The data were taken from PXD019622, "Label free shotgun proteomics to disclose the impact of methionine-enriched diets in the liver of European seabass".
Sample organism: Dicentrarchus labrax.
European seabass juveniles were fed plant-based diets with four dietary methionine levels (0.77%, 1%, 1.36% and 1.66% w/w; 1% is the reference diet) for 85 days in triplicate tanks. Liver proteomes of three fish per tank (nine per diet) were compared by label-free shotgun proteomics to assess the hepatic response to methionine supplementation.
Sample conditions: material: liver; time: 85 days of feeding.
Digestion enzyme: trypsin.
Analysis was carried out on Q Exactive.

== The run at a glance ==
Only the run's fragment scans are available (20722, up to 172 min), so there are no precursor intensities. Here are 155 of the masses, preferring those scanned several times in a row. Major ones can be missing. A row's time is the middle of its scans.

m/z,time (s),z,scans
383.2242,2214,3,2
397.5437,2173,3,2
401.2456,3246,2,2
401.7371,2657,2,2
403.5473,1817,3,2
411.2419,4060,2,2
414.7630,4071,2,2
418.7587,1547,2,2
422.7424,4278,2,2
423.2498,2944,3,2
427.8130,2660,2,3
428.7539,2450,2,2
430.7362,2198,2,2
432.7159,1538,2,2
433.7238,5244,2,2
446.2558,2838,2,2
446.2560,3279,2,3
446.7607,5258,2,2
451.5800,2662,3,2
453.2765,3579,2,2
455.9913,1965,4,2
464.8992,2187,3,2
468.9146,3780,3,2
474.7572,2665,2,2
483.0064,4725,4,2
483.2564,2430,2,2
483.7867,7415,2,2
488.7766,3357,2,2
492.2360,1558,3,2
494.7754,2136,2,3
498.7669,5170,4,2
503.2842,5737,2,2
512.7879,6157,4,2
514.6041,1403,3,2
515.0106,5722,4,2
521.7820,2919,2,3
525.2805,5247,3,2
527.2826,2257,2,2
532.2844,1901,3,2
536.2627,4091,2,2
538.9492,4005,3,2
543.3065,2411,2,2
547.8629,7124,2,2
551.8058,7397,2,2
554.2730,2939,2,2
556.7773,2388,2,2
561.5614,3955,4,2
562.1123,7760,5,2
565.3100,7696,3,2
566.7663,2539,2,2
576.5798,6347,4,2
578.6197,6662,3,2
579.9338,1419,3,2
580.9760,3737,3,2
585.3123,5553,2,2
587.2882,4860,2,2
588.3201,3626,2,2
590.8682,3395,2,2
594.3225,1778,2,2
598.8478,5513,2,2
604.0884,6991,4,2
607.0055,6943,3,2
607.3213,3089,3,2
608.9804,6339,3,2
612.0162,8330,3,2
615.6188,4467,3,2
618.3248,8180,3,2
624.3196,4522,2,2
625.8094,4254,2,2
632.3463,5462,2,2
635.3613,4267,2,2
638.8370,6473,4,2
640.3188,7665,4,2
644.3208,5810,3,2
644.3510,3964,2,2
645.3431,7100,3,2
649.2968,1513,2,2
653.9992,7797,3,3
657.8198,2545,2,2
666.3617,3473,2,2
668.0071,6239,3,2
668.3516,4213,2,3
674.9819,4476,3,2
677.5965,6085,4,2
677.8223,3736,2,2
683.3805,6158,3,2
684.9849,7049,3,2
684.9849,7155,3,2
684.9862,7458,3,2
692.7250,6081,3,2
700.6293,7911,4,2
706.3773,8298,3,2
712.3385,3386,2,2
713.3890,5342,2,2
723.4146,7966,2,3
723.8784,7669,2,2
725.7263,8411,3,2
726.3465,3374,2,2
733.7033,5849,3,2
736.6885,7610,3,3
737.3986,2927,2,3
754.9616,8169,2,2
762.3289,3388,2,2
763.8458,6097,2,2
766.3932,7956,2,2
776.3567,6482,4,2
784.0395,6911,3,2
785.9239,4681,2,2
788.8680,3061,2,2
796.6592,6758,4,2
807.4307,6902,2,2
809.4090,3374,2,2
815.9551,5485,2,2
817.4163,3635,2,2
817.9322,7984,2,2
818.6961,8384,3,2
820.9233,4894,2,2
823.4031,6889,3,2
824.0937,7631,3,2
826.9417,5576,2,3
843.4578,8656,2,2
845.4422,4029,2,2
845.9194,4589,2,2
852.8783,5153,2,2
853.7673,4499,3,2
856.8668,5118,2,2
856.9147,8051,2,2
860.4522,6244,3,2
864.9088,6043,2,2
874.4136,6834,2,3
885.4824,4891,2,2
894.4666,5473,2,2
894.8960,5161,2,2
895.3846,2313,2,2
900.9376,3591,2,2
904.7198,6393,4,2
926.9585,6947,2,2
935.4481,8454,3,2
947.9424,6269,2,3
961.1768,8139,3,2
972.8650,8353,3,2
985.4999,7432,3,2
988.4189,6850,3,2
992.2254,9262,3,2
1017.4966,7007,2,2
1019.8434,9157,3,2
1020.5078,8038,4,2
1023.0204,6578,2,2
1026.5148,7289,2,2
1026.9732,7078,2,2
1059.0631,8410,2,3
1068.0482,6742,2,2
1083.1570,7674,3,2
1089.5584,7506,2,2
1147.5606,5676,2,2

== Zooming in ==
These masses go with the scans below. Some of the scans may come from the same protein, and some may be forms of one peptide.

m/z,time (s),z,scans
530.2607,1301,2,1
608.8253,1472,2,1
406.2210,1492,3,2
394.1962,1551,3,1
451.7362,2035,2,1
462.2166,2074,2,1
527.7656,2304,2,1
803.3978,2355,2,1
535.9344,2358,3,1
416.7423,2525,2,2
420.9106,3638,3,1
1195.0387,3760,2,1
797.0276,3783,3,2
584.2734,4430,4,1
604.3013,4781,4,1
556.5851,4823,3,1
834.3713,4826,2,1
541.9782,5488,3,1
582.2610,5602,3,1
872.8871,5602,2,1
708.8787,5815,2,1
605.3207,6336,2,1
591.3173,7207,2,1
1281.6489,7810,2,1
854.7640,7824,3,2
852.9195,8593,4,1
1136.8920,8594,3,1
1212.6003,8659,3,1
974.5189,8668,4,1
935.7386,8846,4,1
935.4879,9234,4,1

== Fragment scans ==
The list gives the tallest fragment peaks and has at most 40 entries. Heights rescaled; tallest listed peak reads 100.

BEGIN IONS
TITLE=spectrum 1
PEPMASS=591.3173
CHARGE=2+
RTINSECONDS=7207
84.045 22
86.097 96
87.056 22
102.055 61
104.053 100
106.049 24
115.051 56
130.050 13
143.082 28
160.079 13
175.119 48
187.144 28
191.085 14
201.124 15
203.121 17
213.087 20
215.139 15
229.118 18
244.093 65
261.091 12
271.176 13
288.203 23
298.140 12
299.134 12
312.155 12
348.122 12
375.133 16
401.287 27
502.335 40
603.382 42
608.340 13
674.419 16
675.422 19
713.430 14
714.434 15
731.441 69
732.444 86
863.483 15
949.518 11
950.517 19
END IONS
Suggested sequence: MTDLIGGLFSK
Chance of being right: 0.90
From: Mitochondrial import inner membrane translocase subunit TIM44 (A0A8C4GLB9)
Peak assignments: {"86.097": "Imm-L/I", "104.053": "Imm-M", "348.122": "b3", "608.340": "y6", "949.518": "y9"}

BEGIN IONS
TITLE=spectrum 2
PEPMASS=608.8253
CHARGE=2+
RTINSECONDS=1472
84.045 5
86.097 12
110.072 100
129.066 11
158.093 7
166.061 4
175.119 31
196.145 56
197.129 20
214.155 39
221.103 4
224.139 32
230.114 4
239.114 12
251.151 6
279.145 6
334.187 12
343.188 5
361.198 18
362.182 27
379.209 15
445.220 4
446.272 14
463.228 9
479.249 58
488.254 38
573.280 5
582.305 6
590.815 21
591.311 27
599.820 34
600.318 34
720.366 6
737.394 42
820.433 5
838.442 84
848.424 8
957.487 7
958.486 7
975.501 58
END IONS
Suggested sequence: QIHTQYSALR
Chance of being right: 0.99
From: 4-hydroxyphenylpyruvate dioxygenase (hpda, A0A8C4GVK9)
Peak assignments: {"84.045": "Imm-Q-NH3", "86.097": "Imm-L/I", "110.072": "Imm-H", "158.093": "y1-NH3", "175.119": "y1", "214.155": "a2", "221.103": "internal HT-H2O", "224.139": "b2-H2O", "230.114": "internal TQ", "239.114": "internal HT", "251.151": "internal IH", "361.198": "b3-H2O", "362.182": "b3-NH3", "379.209": "b3", "446.272": "y4", "463.228": "b4-NH3", "479.249": "y8-H2O++", "488.254": "y8++", "599.820": "parent-H2O++", "600.318": "parent-NH3++", "720.366": "y6-NH3", "737.394": "y6", "820.433": "y7-H2O", "838.442": "y7", "957.487": "y8-H2O", "958.486": "y8-H2O 13C", "975.501": "y8"}

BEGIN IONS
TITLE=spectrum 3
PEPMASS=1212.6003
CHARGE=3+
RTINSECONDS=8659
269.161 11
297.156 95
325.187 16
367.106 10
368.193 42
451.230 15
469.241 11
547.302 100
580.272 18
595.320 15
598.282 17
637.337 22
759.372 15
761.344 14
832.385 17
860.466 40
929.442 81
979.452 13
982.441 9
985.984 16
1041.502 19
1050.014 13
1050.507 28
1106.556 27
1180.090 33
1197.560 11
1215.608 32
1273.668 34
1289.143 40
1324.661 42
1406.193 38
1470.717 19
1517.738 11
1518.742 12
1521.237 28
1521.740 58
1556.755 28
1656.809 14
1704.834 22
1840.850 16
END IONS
Suggested sequence: NLPAQATEYAFAFIQIPQDEDARADVVDC[+57.0215]IVR
Chance of being right: 0.99
From: Staphylococcal nuclease domain-containing protein (snd1, A0A8P4FZI6)
Peak assignments: {"297.156": "internal PAQ", "325.187": "b3", "368.193": "internal PAQA", "469.241": "internal PAQAT", "547.302": "y4", "595.320": "b6", "598.282": "internal PAQATE", "637.337": "y11++", "759.372": "y13++", "860.466": "y7", "929.442": "y16++", "985.984": "y17++", "1041.502": "b10-H2O", "1050.014": "y18++", "1050.507": "y18++ 13C", "1106.556": "y19++", "1180.090": "y20++", "1215.608": "y21++", "1273.668": "y11", "1289.143": "y22++", "1324.661": "y23++", "1406.193": "y24++", "1470.717": "y25++", "1517.738": "y13", "1518.742": "y13 13C", "1521.237": "y26++", "1521.740": "y26++ 13C", "1556.755": "y27++", "1704.834": "y30++", "1840.850": "y16-NH3"}

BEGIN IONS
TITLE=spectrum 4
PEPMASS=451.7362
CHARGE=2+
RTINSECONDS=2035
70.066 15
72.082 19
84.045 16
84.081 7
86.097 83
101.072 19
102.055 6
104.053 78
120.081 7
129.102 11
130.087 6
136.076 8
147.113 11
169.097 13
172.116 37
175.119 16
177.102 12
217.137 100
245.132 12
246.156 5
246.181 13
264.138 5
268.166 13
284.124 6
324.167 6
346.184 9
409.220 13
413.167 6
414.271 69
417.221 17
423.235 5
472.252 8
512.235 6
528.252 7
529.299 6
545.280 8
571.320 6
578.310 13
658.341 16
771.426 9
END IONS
Suggested sequence: MLEDPAVK
Chance of being right: 0.99
From: Glutathione S-transferase omega (LOC127349731, A0A8C4HHN9)
Peak assignments: {"70.066": "Imm-P", "72.082": "Imm-V", "84.045": "Imm-E-H2O", "84.081": "Imm-K-NH3", "86.097": "Imm-L/I", "102.055": "Imm-E", "104.053": "Imm-M", "129.102": "y1-H2O", "130.087": "y1-NH3", "147.113": "y1", "169.097": "internal PA", "217.137": "a2", "245.132": "b2", "246.181": "y2", "268.166": "internal PAV", "284.124": "internal DPA", "346.184": "a3", "413.167": "internal EDPA", "414.271": "y4", "529.299": "y5", "658.341": "y6", "771.426": "y7"}

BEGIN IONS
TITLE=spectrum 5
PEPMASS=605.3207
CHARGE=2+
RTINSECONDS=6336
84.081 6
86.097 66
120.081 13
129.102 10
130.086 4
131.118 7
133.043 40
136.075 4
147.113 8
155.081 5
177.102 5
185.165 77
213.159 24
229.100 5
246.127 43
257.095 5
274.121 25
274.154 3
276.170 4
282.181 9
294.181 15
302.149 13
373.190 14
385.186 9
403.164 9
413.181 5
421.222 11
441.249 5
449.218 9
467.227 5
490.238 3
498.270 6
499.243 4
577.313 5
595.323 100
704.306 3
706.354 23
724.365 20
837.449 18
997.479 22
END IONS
Suggested sequence: VLC[+57.0215]IEPGFFK
Chance of being right: 0.99
From: Retinol dehydrogenase 3 (LOC127378845, A0A8C4HDH0)
Peak assignments: {"84.081": "Imm-K-NH3", "86.097": "Imm-L/I", "120.081": "Imm-F", "129.102": "y1-H2O", "130.086": "y1-NH3", "133.043": "Imm-C(cam)", "147.113": "y1", "155.081": "internal PG", "185.165": "a2", "213.159": "b2", "246.127": "internal LC[+57.0215]-CO", "274.121": "internal LC[+57.0215]", "276.170": "y2-H2O", "294.181": "y2", "302.149": "internal PGF", "373.190": "b3", "403.164": "internal C[+57.0215]IE", "441.249": "y3", "449.218": "internal PGFF", "490.238": "y8-H2O++", "498.270": "y4", "499.243": "y8++", "595.323": "y5", "706.354": "y6-H2O", "724.365": "y6", "837.449": "y7", "997.479": "y8"}

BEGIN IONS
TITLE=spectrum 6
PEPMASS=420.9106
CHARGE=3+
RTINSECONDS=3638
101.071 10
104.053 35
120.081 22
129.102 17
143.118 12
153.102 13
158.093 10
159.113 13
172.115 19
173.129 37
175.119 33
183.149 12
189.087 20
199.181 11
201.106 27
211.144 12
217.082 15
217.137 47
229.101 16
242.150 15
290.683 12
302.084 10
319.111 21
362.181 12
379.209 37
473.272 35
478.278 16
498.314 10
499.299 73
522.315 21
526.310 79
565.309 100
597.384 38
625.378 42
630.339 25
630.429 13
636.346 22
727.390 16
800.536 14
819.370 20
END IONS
Suggested sequence: GRVVNVASVFGR
Chance of being right: 0.99
From: Retinol dehydrogenase 3 (LOC127378845, A0A8C4HDH0)
Peak assignments: {"120.081": "Imm-F", "158.093": "y1-NH3", "175.119": "y1", "362.181": "y3-NH3", "379.209": "y3", "478.278": "y4", "498.314": "a5", "526.310": "b5", "565.309": "y5", "597.384": "a6", "625.378": "b6", "636.346": "y6"}

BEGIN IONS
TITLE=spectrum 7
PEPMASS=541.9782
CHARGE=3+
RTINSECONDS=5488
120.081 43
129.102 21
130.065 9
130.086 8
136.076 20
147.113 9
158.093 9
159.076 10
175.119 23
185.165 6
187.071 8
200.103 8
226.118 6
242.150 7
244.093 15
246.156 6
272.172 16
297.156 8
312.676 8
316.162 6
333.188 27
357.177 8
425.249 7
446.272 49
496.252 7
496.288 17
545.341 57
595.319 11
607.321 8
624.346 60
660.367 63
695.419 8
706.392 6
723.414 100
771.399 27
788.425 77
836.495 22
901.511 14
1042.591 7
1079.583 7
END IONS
Suggested sequence: KPQAAQVLQDVLSAR
Chance of being right: 0.99
From: Cysteine--tRNA ligase, cytoplasmic (cars1, A0A8C4EUS7)
Peak assignments: {"158.093": "y1-NH3", "159.076": "internal SA", "175.119": "y1", "200.103": "internal QA", "226.118": "internal PQ", "242.150": "internal LQ", "244.093": "internal QD", "246.156": "y2", "297.156": "internal PQA", "312.676": "b6++", "316.162": "y3-NH3", "333.188": "y3", "357.177": "internal LQD", "425.249": "b4", "446.272": "y4", "496.252": "internal PQAAQ", "496.288": "b5", "545.341": "y5", "595.319": "internal PQAAQV", "607.321": "b6-NH3", "624.346": "b6", "660.367": "y6", "695.419": "a7", "706.392": "b7-NH3", "723.414": "b7", "771.399": "y7-NH3", "788.425": "y7", "836.495": "b8", "901.511": "y8", "1079.583": "b10"}

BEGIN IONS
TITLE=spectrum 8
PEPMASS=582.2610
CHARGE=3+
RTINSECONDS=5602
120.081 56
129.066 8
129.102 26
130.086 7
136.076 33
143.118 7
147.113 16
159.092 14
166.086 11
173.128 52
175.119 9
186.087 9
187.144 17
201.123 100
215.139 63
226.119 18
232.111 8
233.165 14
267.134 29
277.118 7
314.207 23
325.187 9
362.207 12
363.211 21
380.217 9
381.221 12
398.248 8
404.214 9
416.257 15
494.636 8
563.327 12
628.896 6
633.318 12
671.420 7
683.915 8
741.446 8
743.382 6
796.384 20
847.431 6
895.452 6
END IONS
Suggested sequence: C[+57.0215]VDWSMAVYTQGAEK
Chance of being right: 0.90
From: Staphylococcal nuclease domain-containing protein (snd1, A0A8P4FZI6)
Peak assignments: {"129.102": "y1-H2O", "130.086": "y1-NH3", "136.076": "Imm-Y", "147.113": "y1", "159.092": "Imm-W", "232.111": "a2", "404.214": "y4", "633.318": "y6", "796.384": "y7", "895.452": "y8"}

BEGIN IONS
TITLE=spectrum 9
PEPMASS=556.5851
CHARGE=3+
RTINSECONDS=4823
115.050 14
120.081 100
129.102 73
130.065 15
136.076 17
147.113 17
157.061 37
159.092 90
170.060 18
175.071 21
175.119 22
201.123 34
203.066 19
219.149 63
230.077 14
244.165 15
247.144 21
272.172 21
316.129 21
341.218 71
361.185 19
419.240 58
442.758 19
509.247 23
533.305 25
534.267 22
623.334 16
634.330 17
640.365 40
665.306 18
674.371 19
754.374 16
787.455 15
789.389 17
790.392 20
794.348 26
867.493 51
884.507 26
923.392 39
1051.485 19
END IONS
Suggested sequence: SDWEVKEEMDFPR
Chance of being right: 0.99
From: Eukaryotic translation initiation factor 3 subunit D (EIF3D, A0A8P4KGR0)
Peak assignments: {"120.081": "Imm-F", "159.092": "Imm-W", "175.071": "a2", "175.119": "y1", "203.066": "b2", "272.172": "y2", "419.240": "y3", "534.267": "y4", "665.306": "y5", "794.348": "y6", "923.392": "y7", "1051.485": "y8"}

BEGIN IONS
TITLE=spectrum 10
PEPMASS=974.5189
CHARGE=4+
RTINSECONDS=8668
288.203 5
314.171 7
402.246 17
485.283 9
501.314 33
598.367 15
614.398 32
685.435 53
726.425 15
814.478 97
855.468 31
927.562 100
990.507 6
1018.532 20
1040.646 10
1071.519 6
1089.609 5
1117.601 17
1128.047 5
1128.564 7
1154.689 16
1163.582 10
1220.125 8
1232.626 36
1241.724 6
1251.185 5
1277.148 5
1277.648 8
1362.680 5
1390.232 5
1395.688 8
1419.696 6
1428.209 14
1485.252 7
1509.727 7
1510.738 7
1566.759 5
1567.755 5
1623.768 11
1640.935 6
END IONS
Suggested sequence: RISQIQEYVDYNGGPGVQHIALNTSNIIEAIVNLR
Chance of being right: 0.99
From: 4-hydroxyphenylpyruvate dioxygenase (hpda, A0A8C4GVK9)
Peak assignments: {"288.203": "y2", "314.171": "internal IEA", "402.246": "y3", "485.283": "b4", "501.314": "y4", "598.367": "b5", "614.398": "y5", "685.435": "y6", "726.425": "b6", "814.478": "y7", "855.468": "b7", "927.562": "y8", "1018.532": "b8", "1040.646": "y9", "1071.519": "b19++", "1089.609": "a9", "1117.601": "b9", "1154.689": "y10", "1163.582": "b21++", "1220.125": "b22++", "1232.626": "b10", "1241.724": "y11", "1277.148": "b23++", "1277.648": "b23++ 13C", "1362.680": "b25-NH3++", "1395.688": "b11", "1419.696": "b26-NH3++", "1428.209": "b26++", "1509.727": "b12", "1510.738": "b12 13C", "1566.759": "b13", "1567.755": "b13 13C", "1623.768": "b14", "1640.935": "y15"}

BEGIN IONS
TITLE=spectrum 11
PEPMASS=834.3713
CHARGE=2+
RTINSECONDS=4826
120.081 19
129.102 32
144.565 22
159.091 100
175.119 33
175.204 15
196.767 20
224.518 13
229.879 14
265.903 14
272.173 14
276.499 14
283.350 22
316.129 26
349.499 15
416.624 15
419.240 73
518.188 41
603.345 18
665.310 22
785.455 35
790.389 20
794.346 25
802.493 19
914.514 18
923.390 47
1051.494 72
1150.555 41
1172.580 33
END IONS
The same neutral mass as scan 9, in a different charge state and at about the same time. Recurring here: scan 9's y1, y2, y3, y5, y6, y7 and y8.
Suggested sequence: SDWEVKEEMDFPR
Chance of being right: 0.99
From: Eukaryotic translation initiation factor 3 subunit D (EIF3D, A0A8P4KGR0)
Peak assignments: {"120.081": "Imm-F", "159.091": "Imm-W", "175.119": "y1", "272.173": "y2", "316.129": "internal WE", "419.240": "y3", "518.188": "b4", "665.310": "y5", "794.346": "y6", "923.390": "y7", "1051.494": "y8", "1150.555": "y9"}

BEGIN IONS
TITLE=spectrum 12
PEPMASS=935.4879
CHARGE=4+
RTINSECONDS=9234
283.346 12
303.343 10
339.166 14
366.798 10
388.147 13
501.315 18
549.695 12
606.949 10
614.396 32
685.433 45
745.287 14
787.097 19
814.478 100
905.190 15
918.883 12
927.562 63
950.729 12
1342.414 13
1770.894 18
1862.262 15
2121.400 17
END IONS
Against scan 10, the neutral mass is about 156.12 Da lighter. Shared peaks include that scan's y4, y5, y6, y7 and y8.
Suggested sequence: ISQIQEYVDYNGGPGVQHIALNTSNIIEAIVNLR
Chance of being right: 0.60
From: 4-hydroxyphenylpyruvate dioxygenase (hpda, A0A8C4GVK9), if the peptide is right
Peak assignments: {"501.315": "y4", "614.396": "y5", "685.433": "y6", "814.478": "y7", "927.562": "y8"}

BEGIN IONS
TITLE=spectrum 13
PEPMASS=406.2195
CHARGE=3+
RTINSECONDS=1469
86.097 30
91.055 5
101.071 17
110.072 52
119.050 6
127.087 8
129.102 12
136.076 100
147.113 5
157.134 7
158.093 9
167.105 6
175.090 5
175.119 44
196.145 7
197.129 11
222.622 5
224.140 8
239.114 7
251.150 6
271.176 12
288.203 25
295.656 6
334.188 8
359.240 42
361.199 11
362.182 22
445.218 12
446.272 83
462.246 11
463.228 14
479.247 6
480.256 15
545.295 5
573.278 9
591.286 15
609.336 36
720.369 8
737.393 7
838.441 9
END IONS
Same neutral mass as scan 2, at another charge and at about the same time. Shared peaks include scan 2's y1, y4, y6 and y7.
Suggested sequence: QIHTQYSALR
Chance of being right: 0.99
From: 4-hydroxyphenylpyruvate dioxygenase (hpda, A0A8C4GVK9)
Peak assignments: {"86.097": "Imm-L/I", "101.071": "a1", "110.072": "Imm-H", "136.076": "Imm-Y", "158.093": "y1-NH3", "175.119": "y1", "224.140": "b2-H2O", "239.114": "internal HT", "251.150": "internal IH", "271.176": "y2-NH3", "288.203": "y2", "295.656": "b5-H2O++", "359.240": "y3", "361.199": "b3-H2O", "362.182": "b3-NH3", "446.272": "y4", "462.246": "b4-H2O", "463.228": "b4-NH3", "479.247": "y8-H2O++", "480.256": "b4", "591.286": "b5-NH3", "609.336": "y5", "720.369": "y6-NH3", "737.393": "y6", "838.441": "y7"}

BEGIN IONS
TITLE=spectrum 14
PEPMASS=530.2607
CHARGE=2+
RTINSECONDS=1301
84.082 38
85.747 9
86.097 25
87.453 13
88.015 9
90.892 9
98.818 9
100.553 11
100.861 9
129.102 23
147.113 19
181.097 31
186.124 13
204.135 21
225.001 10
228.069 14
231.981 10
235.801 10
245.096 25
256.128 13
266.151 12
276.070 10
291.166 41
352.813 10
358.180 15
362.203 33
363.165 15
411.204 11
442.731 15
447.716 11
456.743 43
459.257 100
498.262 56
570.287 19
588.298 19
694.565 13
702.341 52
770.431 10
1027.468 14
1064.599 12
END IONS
Suggested sequence: M[+15.9949]PINEPASGK
Chance of being right: 0.99
From: 4-hydroxyphenylpyruvate dioxygenase (hpda, A0A8C4GVK9)
Peak assignments: {"84.082": "Imm-K-NH3", "86.097": "Imm-L/I", "129.102": "y1-H2O", "147.113": "y1", "181.097": "b2-CH4SO", "186.124": "y2-H2O", "204.135": "y2", "245.096": "b2", "256.128": "internal PAS", "291.166": "y3", "358.180": "b3", "362.203": "y4", "456.743": "y9++", "459.257": "y5", "498.262": "parent-CH4SO++", "570.287": "y6-H2O", "588.298": "y6", "702.341": "y7"}

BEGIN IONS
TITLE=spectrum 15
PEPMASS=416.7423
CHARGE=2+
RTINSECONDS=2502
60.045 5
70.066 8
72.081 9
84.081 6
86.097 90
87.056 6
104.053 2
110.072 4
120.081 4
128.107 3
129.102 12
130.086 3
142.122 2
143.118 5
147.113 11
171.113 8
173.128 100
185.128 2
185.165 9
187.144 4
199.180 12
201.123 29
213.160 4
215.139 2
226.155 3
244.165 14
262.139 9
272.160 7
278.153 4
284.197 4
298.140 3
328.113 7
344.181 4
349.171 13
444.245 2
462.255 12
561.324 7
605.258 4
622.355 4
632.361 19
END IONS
Suggested sequence: SLAVLSDK
Chance of being right: 0.99
From: Retinol dehydrogenase 3 (LOC127378845, A0A8C4HDH0)
Peak assignments: {"60.045": "a1", "72.081": "Imm-V", "84.081": "Imm-K-NH3", "86.097": "Imm-L/I", "129.102": "y1-H2O", "130.086": "y1-NH3", "143.118": "internal AV-CO", "147.113": "y1", "171.113": "internal AV", "173.128": "a2", "185.128": "internal LA", "185.165": "internal VL-CO", "201.123": "b2", "213.160": "internal VL", "244.165": "a3", "262.139": "y2", "272.160": "b3", "284.197": "internal LAV", "349.171": "y3", "444.245": "y4-H2O", "462.255": "y4", "561.324": "y5", "632.361": "y6"}

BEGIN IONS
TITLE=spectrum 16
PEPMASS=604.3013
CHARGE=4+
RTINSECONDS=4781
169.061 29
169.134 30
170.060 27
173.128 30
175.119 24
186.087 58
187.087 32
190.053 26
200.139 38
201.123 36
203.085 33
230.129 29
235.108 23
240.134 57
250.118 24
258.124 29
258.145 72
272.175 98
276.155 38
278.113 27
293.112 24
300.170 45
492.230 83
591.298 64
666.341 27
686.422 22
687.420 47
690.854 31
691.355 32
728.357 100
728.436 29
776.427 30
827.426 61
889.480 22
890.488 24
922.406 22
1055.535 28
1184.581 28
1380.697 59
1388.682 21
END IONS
Suggested sequence: IWANYEEKPVEEVVHVSEEK
Chance of being right: 0.90
From: Staphylococcal nuclease domain-containing protein (snd1, A0A8P4FZI6)
Peak assignments: {"186.087": "internal AN", "230.129": "internal WA-CO", "250.118": "internal NY-CO", "258.124": "internal WA", "258.145": "y2-H2O", "272.175": "a2", "276.155": "y2", "278.113": "internal NY", "293.112": "internal YE", "300.170": "b2", "492.230": "y4", "591.298": "y5", "690.854": "y12++", "691.355": "y12++ 13C", "728.357": "y6", "827.426": "y7", "1055.535": "y9", "1184.581": "y10", "1380.697": "y12"}

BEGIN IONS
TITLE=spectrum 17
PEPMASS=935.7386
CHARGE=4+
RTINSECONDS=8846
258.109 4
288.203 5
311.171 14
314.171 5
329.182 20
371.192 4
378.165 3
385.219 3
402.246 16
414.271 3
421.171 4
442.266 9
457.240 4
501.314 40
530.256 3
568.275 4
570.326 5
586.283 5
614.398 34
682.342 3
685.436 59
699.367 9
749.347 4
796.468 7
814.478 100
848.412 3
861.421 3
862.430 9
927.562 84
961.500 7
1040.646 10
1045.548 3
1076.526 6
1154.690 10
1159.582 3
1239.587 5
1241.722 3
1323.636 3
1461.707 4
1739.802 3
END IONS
Relative to scan 10, the neutral mass is about 155.12 Da lighter. Shared peaks include scan 10's y4, y5, y6, y7, y8, y9, y10 and y11.
Suggested sequence: ISQIQEYVDYN[+0.9840]GGPGVQHIALNTSNIIEAIVNLR
Chance of being right: 0.70
Other contenders: ISQIQEYVDYNGGPGVQHIALN[+0.9840]TSNIIEAIVNLR (0.10)
Localization is not certain.
From: 4-hydroxyphenylpyruvate dioxygenase (hpda, A0A8C4GVK9), if the peptide is right
Peak assignments, assuming the first: {"258.109": "internal QE", "288.203": "y2", "311.171": "b3-H2O", "314.171": "internal IEA", "329.182": "b3", "371.192": "internal IQE", "378.165": "internal YVD", "385.219": "y3-NH3", "402.246": "y3", "414.271": "a4", "421.171": "internal QEY", "442.266": "b4", "457.240": "internal SQIQ", "501.314": "y4", "570.326": "b5", "614.398": "y5", "682.342": "b6-NH3", "685.436": "y6", "699.367": "b6", "796.468": "y7-H2O", "814.478": "y7", "862.430": "b7", "927.562": "y8", "961.500": "b8", "1040.646": "y9", "1076.526": "b9", "1154.690": "y10", "1239.587": "b10", "1241.722": "y11"}

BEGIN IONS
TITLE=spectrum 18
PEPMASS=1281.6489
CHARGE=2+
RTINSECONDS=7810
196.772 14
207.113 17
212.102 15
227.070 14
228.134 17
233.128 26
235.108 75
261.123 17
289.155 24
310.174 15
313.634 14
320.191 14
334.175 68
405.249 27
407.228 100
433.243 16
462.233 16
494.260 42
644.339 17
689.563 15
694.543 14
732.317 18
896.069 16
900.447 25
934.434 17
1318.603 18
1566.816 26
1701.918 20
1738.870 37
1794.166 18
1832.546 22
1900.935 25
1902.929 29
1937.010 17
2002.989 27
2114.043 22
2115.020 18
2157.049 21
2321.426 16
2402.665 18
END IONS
Suggested sequence: YAVVQTYGDTTHTLIEYLSPYK
Chance of being right: 0.90
From: 4-hydroxyphenylpyruvate dioxygenase (hpda, A0A8C4GVK9)
Peak assignments: {"207.113": "a2", "235.108": "b2", "310.174": "y2", "334.175": "b3", "405.249": "a4", "407.228": "y3", "433.243": "b4", "494.260": "y4", "644.339": "b6-H2O", "1318.603": "b12-H2O", "1900.935": "y16"}

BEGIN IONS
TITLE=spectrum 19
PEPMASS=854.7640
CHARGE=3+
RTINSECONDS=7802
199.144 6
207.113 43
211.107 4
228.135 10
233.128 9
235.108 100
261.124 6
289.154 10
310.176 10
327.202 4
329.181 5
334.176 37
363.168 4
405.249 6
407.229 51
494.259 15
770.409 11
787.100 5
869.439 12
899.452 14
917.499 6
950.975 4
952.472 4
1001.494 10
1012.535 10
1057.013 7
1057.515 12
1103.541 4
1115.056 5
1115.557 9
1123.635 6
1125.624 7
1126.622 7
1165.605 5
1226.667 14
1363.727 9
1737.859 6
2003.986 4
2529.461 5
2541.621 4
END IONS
Same neutral mass as scan 18, at another charge and at about the same time. Shared peaks include that scan's b2, b3, y2, y3 and y4.
Suggested sequence: YAVVQTYGDTTHTLIEYLSPYK
Chance of being right: 0.99
From: 4-hydroxyphenylpyruvate dioxygenase (hpda, A0A8C4GVK9)
Peak assignments: {"199.144": "internal VV", "207.113": "a2", "228.135": "internal VQ", "233.128": "internal PY-CO", "235.108": "b2", "261.124": "internal PY", "310.176": "y2", "327.202": "internal VVQ", "329.181": "internal VQT", "334.176": "b3", "407.229": "y3", "494.259": "y4", "770.409": "y6", "869.439": "y15++", "899.452": "y7", "950.975": "y16++", "1001.494": "y17++", "1012.535": "y8", "1057.013": "y18-NH3++", "1057.515": "y18-NH3++ 13C", "1115.056": "y19++", "1115.557": "y19++ 13C", "1125.624": "y9", "1126.622": "y9 13C", "1226.667": "y10", "1363.727": "y11", "1737.859": "y15"}

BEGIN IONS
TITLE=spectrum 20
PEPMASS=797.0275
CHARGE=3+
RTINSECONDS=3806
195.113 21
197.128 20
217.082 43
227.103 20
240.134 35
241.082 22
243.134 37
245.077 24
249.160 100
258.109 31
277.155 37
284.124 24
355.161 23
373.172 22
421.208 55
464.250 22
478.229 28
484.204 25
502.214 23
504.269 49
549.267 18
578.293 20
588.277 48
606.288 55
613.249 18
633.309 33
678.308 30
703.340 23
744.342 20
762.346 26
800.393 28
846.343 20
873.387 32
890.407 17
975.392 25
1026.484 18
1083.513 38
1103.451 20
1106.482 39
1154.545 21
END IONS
Suggested sequence: LYGSAGGPPPEGAESEQEEKDEL
Chance of being right: 0.99
From: Endoplasmic reticulum chaperone BIP (hspa5, A0A8C4DJ82)
Peak assignments: {"195.113": "internal PP", "217.082": "internal ES", "227.103": "internal PE", "243.134": "y2-H2O", "245.077": "internal DE", "249.160": "a2", "258.109": "internal EQ", "277.155": "b2", "284.124": "internal PEG", "355.161": "internal PEGA", "373.172": "internal EKD", "421.208": "b4", "478.229": "internal PPPEG", "484.204": "internal PEGAE", "502.214": "internal EEKD", "504.269": "y4", "549.267": "b6", "578.293": "a7", "588.277": "b7-H2O", "606.288": "b7", "633.309": "y5", "703.340": "b8", "744.342": "y6-H2O", "762.346": "y6", "800.393": "b9", "873.387": "y7-NH3", "890.407": "y7", "1026.484": "b11", "1083.513": "b12", "1106.482": "y9", "1154.545": "b13"}

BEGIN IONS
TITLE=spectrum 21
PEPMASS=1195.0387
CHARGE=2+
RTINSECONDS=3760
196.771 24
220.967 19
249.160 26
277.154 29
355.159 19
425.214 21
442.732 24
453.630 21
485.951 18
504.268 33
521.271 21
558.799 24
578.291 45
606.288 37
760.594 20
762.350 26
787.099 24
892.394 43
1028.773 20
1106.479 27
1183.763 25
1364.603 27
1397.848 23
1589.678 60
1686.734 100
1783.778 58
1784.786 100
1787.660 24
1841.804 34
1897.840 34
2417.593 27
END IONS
Same neutral mass as scan 20, at another charge. Shared peaks include that scan's b2, b7, y4, y6 and y9.
Suggested sequence: LYGSAGGPPPEGAESEQEEKDEL
Chance of being right: 0.90
From: Endoplasmic reticulum chaperone BIP (hspa5, A0A8C4DJ82)
Peak assignments: {"249.160": "a2", "277.154": "b2", "355.159": "internal PEGA", "504.268": "y4", "578.291": "a7", "606.288": "b7", "762.350": "y6", "892.394": "y16++", "1106.479": "y9", "1589.678": "y14", "1686.734": "y15", "1783.778": "y16", "1784.786": "y16 13C", "1897.840": "y18"}

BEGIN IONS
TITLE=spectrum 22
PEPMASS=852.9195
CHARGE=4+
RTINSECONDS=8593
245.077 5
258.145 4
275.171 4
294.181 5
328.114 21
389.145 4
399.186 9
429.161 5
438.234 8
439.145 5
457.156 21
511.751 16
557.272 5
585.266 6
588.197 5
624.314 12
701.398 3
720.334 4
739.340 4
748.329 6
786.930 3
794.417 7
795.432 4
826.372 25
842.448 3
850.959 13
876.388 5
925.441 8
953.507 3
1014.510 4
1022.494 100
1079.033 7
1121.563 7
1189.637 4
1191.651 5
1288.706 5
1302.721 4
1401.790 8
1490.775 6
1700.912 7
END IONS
Suggested sequence: LPPVGLNFIDHVVGNQPDDEMVPVSDWYQK
Chance of being right: 0.90
From: 4-hydroxyphenylpyruvate dioxygenase (hpda, A0A8C4GVK9)
Peak assignments: {"245.077": "internal DE", "258.145": "y2-NH3", "275.171": "y2", "294.181": "internal PPV", "328.114": "internal PDD", "389.145": "internal SDW", "399.186": "internal PVSD", "438.234": "y3", "457.156": "internal PDDE", "511.751": "y8++", "585.266": "internal PVSDW", "588.197": "internal PDDEM", "624.314": "y4", "701.398": "b13++", "739.340": "y5", "748.329": "internal PVSDWY", "786.930": "b15++", "826.372": "y6", "842.448": "b16-NH3++", "850.959": "b16++", "925.441": "y7", "1014.510": "b19++", "1022.494": "y8", "1079.033": "b20++", "1121.563": "y9", "1302.721": "b12", "1401.790": "b13", "1700.912": "b16"}

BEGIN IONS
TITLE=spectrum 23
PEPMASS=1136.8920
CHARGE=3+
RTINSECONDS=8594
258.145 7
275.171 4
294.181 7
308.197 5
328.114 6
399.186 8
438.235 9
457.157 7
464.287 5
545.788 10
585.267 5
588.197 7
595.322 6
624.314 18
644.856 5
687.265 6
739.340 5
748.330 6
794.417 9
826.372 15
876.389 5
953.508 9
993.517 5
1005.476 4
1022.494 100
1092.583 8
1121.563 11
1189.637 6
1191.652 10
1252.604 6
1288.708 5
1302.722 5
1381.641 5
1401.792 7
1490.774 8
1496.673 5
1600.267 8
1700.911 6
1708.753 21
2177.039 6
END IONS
The same neutral mass as scan 22, in a different charge state and at about the same time. Shared peaks include that scan's b16, y2, y3, y4, y5, y6, y8 and y9.
Suggested sequence: LPPVGLNFIDHVVGNQPDDEMVPVSDWYQK
Chance of being right: 0.99
From: 4-hydroxyphenylpyruvate dioxygenase (hpda, A0A8C4GVK9)
Peak assignments: {"258.145": "y2-NH3", "275.171": "y2", "294.181": "internal PPV", "308.197": "b3", "328.114": "internal PDD", "399.186": "internal PVSD", "438.235": "y3", "457.157": "internal PDDE", "464.287": "b5", "585.267": "internal PVSDW", "588.197": "internal PDDEM", "624.314": "y4", "687.265": "internal PDDEMV", "739.340": "y5", "748.330": "internal PVSDWY", "826.372": "y6", "1005.476": "y8-NH3", "1022.494": "y8", "1121.563": "y9", "1252.604": "y10", "1302.722": "b12", "1381.641": "y11", "1401.792": "b13", "1496.673": "y12", "1700.911": "b16", "1708.753": "y14"}

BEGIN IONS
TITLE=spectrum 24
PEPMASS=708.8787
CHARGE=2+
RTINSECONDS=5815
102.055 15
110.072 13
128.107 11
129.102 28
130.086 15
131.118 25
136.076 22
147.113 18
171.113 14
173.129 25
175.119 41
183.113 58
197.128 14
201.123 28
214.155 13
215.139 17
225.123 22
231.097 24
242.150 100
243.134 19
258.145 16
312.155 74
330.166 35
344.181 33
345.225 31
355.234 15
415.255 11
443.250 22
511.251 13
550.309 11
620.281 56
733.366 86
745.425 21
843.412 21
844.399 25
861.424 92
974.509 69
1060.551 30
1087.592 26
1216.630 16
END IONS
Suggested sequence: VTELLQLC[+57.0215]DAVR
Chance of being right: 0.99
From: Cysteine--tRNA ligase, cytoplasmic (cars1, A0A8C4EUS7)
Peak assignments: {"102.055": "Imm-E", "171.113": "internal AV", "173.129": "a2", "175.119": "y1", "183.113": "b2-H2O", "201.123": "b2", "214.155": "internal LQ-CO", "215.139": "internal EL-CO", "225.123": "internal EL-H2O", "231.097": "internal TE", "242.150": "internal LQ", "243.134": "internal EL", "312.155": "b3-H2O", "330.166": "b3", "344.181": "internal TEL", "345.225": "y3", "355.234": "internal LLQ", "415.255": "a4", "443.250": "b4", "620.281": "y5", "733.366": "y6", "843.412": "y7-H2O", "844.399": "y7-NH3", "861.424": "y7", "974.509": "y8", "1087.592": "y9", "1216.630": "y10"}

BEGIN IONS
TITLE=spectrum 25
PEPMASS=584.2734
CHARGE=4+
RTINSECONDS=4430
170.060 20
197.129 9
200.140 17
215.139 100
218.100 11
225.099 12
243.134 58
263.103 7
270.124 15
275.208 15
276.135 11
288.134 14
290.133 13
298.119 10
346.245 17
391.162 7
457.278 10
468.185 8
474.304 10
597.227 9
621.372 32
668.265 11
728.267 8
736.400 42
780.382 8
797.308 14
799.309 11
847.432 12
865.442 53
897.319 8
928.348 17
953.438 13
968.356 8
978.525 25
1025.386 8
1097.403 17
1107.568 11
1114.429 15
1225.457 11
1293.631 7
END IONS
Suggested sequence: IEWMESHQDAELEDFQAKK
Chance of being right: 0.99
From: Endoplasmic reticulum chaperone BIP (hspa5, A0A8C4DJ82)
Peak assignments: {"200.140": "internal AK", "215.139": "a2", "225.099": "internal SH", "243.134": "b2", "263.103": "internal DF", "275.208": "y2", "276.135": "internal FQ", "346.245": "y3", "391.162": "internal DFQ", "457.278": "y4-NH3", "468.185": "internal SHQD", "474.304": "y4", "621.372": "y5", "736.400": "y6", "847.432": "y7-H2O", "865.442": "y7", "953.438": "y16++", "978.525": "y8", "1107.568": "y9", "1293.631": "y11"}

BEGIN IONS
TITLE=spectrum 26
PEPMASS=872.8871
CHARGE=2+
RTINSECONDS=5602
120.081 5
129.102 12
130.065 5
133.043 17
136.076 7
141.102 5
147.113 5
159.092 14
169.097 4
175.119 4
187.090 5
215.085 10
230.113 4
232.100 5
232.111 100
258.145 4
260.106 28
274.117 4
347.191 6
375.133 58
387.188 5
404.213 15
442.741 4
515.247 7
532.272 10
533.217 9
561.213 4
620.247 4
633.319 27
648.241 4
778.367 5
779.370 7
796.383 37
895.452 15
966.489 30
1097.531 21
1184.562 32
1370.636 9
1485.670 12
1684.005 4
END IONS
Same neutral mass as scan 8, in a different charge state and at about the same time. Shared peaks include scan 8's y1, y4, y6, y7 and y8.
Suggested sequence: C[+57.0215]VDWSMAVYTQGAEK
Chance of being right: 0.99
From: Staphylococcal nuclease domain-containing protein (snd1, A0A8P4FZI6)
Peak assignments: {"129.102": "y1-H2O", "133.043": "a1", "136.076": "Imm-Y", "147.113": "y1", "159.092": "Imm-W", "230.113": "internal TQ", "232.111": "a2", "258.145": "y2-H2O", "260.106": "b2", "274.117": "internal WS", "347.191": "y3", "375.133": "b3", "387.188": "y4-NH3", "404.213": "y4", "515.247": "y5-NH3", "532.272": "y5", "533.217": "a4", "561.213": "b4", "620.247": "a5", "633.319": "y6", "648.241": "b5", "778.367": "y7-H2O", "796.383": "y7", "895.452": "y8", "966.489": "y9", "1097.531": "y10", "1184.562": "y11", "1370.636": "y12", "1485.670": "y13"}

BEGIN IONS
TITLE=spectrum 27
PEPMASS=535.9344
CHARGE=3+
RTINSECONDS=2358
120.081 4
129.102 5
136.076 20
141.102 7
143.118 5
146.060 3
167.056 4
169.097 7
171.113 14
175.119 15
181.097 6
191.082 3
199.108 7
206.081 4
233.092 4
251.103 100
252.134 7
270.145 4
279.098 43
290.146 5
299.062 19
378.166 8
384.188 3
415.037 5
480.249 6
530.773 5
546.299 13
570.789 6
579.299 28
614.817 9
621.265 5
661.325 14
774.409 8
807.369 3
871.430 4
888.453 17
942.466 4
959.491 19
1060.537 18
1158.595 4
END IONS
Suggested sequence: DYVAPTANLDQKDR
Chance of being right: 0.99
From: Staphylococcal nuclease domain-containing protein (snd1, A0A8P4FZI6)
Peak assignments: {"136.076": "Imm-Y", "141.102": "internal AP-CO", "143.118": "internal VA-CO", "169.097": "internal AP", "171.113": "internal VA", "175.119": "y1", "181.097": "internal PT-H2O", "199.108": "internal PT", "251.103": "a2", "252.134": "internal APT-H2O", "270.145": "internal APT", "279.098": "b2", "290.146": "y2", "378.166": "b3", "384.188": "internal PTAN", "480.249": "y8++", "530.773": "y9++", "546.299": "y4", "570.789": "y10-NH3++", "579.299": "y10++", "614.817": "y11++", "661.325": "y5", "774.409": "y6", "871.430": "y7-NH3", "888.453": "y7", "942.466": "y8-NH3", "959.491": "y8", "1060.537": "y9"}

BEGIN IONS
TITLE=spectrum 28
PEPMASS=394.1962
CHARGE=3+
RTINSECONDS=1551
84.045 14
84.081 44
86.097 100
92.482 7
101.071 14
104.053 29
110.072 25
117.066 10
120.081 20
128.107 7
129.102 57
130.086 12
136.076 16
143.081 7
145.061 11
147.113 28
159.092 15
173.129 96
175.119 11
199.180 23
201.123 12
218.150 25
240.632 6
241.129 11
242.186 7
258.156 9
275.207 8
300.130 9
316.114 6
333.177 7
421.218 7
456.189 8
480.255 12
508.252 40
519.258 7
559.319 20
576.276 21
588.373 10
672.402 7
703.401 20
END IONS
Suggested sequence: TRYSPGWDAK
Chance of being right: 0.99
From: Retinol dehydrogenase 3 (LOC127378845, A0A8C4HDH0)
Peak assignments: {"84.081": "Imm-K-NH3", "129.102": "y1-H2O", "130.086": "y1-NH3", "136.076": "Imm-Y", "147.113": "y1", "159.092": "Imm-W", "201.123": "y2-NH3", "218.150": "y2", "241.129": "b2-NH3", "258.156": "b2", "333.177": "y3", "421.218": "b3", "456.189": "internal PGWD", "480.255": "a4", "508.252": "b4", "519.258": "y4", "576.276": "y5"}

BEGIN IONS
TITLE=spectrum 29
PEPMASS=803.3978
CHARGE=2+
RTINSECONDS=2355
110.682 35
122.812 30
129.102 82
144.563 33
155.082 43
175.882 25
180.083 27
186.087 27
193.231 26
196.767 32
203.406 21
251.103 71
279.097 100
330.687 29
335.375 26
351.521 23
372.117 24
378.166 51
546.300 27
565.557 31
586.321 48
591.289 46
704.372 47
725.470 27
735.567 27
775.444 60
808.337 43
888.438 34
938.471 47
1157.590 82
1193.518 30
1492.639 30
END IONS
Same neutral mass as scan 27, at another charge and at about the same time. Recurring here: scan 27's b2, b3 and y4.
Suggested sequence: DYVAPTANLDQKDR
Chance of being right: 0.90
From: Staphylococcal nuclease domain-containing protein (snd1, A0A8P4FZI6)
Peak assignments: {"251.103": "a2", "279.097": "b2", "378.166": "b3", "546.300": "y4", "1157.590": "y10"}

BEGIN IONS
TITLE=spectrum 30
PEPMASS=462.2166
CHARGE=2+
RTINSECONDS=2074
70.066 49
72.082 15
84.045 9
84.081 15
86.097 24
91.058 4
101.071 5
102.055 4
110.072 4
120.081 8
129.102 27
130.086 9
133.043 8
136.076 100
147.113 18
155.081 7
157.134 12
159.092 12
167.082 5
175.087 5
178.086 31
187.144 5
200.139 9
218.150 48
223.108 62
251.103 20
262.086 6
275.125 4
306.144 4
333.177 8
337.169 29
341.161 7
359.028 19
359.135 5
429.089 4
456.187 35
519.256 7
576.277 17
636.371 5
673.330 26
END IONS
Against scan 28, this peptide measures about 257.15 Da lighter. The peaks in common include that scan's y1, y2, y3, y4 and y5. Moved by the same mass: that scan's b4 to 251.103 (b2 here).
Suggested sequence: YSPGWDAK
Chance of being right: 0.99
From: Retinol dehydrogenase 3 (LOC127378845, A0A8C4HDH0)
Peak assignments: {"70.066": "Imm-P", "84.081": "Imm-K-NH3", "129.102": "y1-H2O", "130.086": "y1-NH3", "136.076": "Imm-Y", "147.113": "y1", "155.081": "internal PG", "159.092": "Imm-W", "200.139": "y2-H2O", "218.150": "y2", "223.108": "a2", "251.103": "b2", "333.177": "y3", "337.169": "y6++", "341.161": "internal PGW", "359.135": "internal GWD", "456.187": "internal PGWD", "519.256": "y4", "576.277": "y5", "673.330": "y6"}

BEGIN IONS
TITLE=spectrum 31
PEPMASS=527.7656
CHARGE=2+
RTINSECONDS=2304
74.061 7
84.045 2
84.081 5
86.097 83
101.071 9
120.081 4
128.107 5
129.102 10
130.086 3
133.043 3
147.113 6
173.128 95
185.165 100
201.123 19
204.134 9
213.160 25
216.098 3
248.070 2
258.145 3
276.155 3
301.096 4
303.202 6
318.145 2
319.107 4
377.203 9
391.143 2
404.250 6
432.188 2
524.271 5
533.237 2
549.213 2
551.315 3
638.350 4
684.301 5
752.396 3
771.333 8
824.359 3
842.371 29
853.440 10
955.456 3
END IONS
Suggested sequence: VIASC[+57.0215]FTEK
Chance of being right: 0.99
From: Retinol dehydrogenase 3 (LOC127378845, A0A8C4HDH0)
Peak assignments: {"74.061": "Imm-T", "84.045": "Imm-E-H2O", "84.081": "Imm-K-NH3", "86.097": "Imm-L/I", "120.081": "Imm-F", "129.102": "y1-H2O", "130.086": "y1-NH3", "133.043": "Imm-C(cam)", "147.113": "y1", "185.165": "a2", "213.160": "b2", "248.070": "internal SC[+57.0215]", "258.145": "y2-H2O", "276.155": "y2", "301.096": "internal ASC[+57.0215]-H2O", "319.107": "internal ASC[+57.0215]", "377.203": "y3", "432.188": "internal IASC[+57.0215]", "524.271": "y4", "684.301": "y5", "771.333": "y6", "824.359": "y7-H2O", "842.371": "y7", "955.456": "y8"}
Probably co-isolated: TVTNSFTVGK (2+), giving b2 201.123, y2 204.134, y3 303.202, y4 404.250, y5 551.315, y6 638.350, y7 752.396, y8 853.440

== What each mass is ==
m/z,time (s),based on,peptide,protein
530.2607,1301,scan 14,M[+15.9949]PINEPASGK,hpda
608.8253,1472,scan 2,QIHTQYSALR,hpda
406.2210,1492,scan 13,QIHTQYSALR,hpda
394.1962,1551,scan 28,TRYSPGWDAK,Retinol dehydrogenase 3 (A0A8C4HDH0)
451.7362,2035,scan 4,MLEDPAVK,Glutathione S-transferase omega (A0A8C4HHN9)
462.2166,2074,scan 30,YSPGWDAK,Retinol dehydrogenase 3 (A0A8C4HDH0)
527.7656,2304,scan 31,VIASC[+57.0215]FTEK,Retinol dehydrogenase 3 (A0A8C4HDH0)
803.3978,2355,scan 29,DYVAPTANLDQKDR,snd1
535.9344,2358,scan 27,DYVAPTANLDQKDR,snd1
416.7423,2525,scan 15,SLAVLSDK,Retinol dehydrogenase 3 (A0A8C4HDH0)
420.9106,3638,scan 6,GRVVNVASVFGR,Retinol dehydrogenase 3 (A0A8C4HDH0)
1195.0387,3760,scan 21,LYGSAGGPPPEGAESEQEEKDEL,hspa5
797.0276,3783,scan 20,LYGSAGGPPPEGAESEQEEKDEL,hspa5
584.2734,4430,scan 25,IEWMESHQDAELEDFQAKK,hspa5
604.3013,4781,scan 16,IWANYEEKPVEEVVHVSEEK,snd1
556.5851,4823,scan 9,SDWEVKEEMDFPR,EIF3D
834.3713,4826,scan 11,SDWEVKEEMDFPR,EIF3D
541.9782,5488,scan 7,KPQAAQVLQDVLSAR,cars1
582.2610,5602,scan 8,C[+57.0215]VDWSMAVYTQGAEK,snd1
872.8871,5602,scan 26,C[+57.0215]VDWSMAVYTQGAEK,snd1
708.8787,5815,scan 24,VTELLQLC[+57.0215]DAVR,cars1
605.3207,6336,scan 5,VLC[+57.0215]IEPGFFK,Retinol dehydrogenase 3 (A0A8C4HDH0)
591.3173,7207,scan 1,MTDLIGGLFSK,Mitochondrial import inner membrane translocase subunit TIM44 (A0A8C4GLB9)
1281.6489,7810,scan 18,YAVVQTYGDTTHTLIEYLSPYK,hpda
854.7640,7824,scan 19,YAVVQTYGDTTHTLIEYLSPYK,hpda
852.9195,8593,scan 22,LPPVGLNFIDHVVGNQPDDEMVPVSDWYQK,hpda
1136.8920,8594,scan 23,LPPVGLNFIDHVVGNQPDDEMVPVSDWYQK,hpda
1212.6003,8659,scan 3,NLPAQATEYAFAFIQIPQDEDARADVVDC[+57.0215]IVR,snd1
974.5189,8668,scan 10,RISQIQEYVDYNGGPGVQHIALNTSNIIEAIVNLR,hpda
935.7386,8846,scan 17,ISQIQEYVDYN[+0.9840]GGPGVQHIALNTSNIIEAIVNLR (uncertain),"hpda, if the peptide is right"
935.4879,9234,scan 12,ISQIQEYVDYNGGPGVQHIALNTSNIIEAIVNLR (uncertain),"hpda, if the peptide is right"

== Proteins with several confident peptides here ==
- Scans 2, 10, 13, 14, 18, 19, 22 and 23: 5 peptides of 4-hydroxyphenylpyruvate dioxygenase (hpda, A0A8C4GVK9). These scans cover residues 133-154, 174-203, 217-226 and 239-283 of its 398 residues. Scans 12 and 17 may belong here too.
- Scans 3, 8, 16, 26, 27 and 29: 4 peptides of Staphylococcal nuclease domain-containing protein (snd1, A0A8P4FZI6). These scans cover residues 296-310, 328-341, 658-677 and 789-820 of its 911 residues.
- Scans 5, 6, 15, 28, 30 and 31: 6 peptides of Retinol dehydrogenase 3 (LOC127378845, A0A8C4HDH0). These scans cover residues 56-64, 157-168, 201-210, 246-253 and 280-289 of its 319 residues.
- Scans 7 and 24: 2 peptides of Cysteine--tRNA ligase, cytoplasmic (cars1, A0A8C4EUS7). These scans cover residues 208-222 and 694-705 of its 833 residues.
- Scans 20, 21 and 25: 2 peptides of Endoplasmic reticulum chaperone BIP (hspa5, A0A8C4DJ82). These scans cover residues 603-621 and 635-657 of its 657 residues.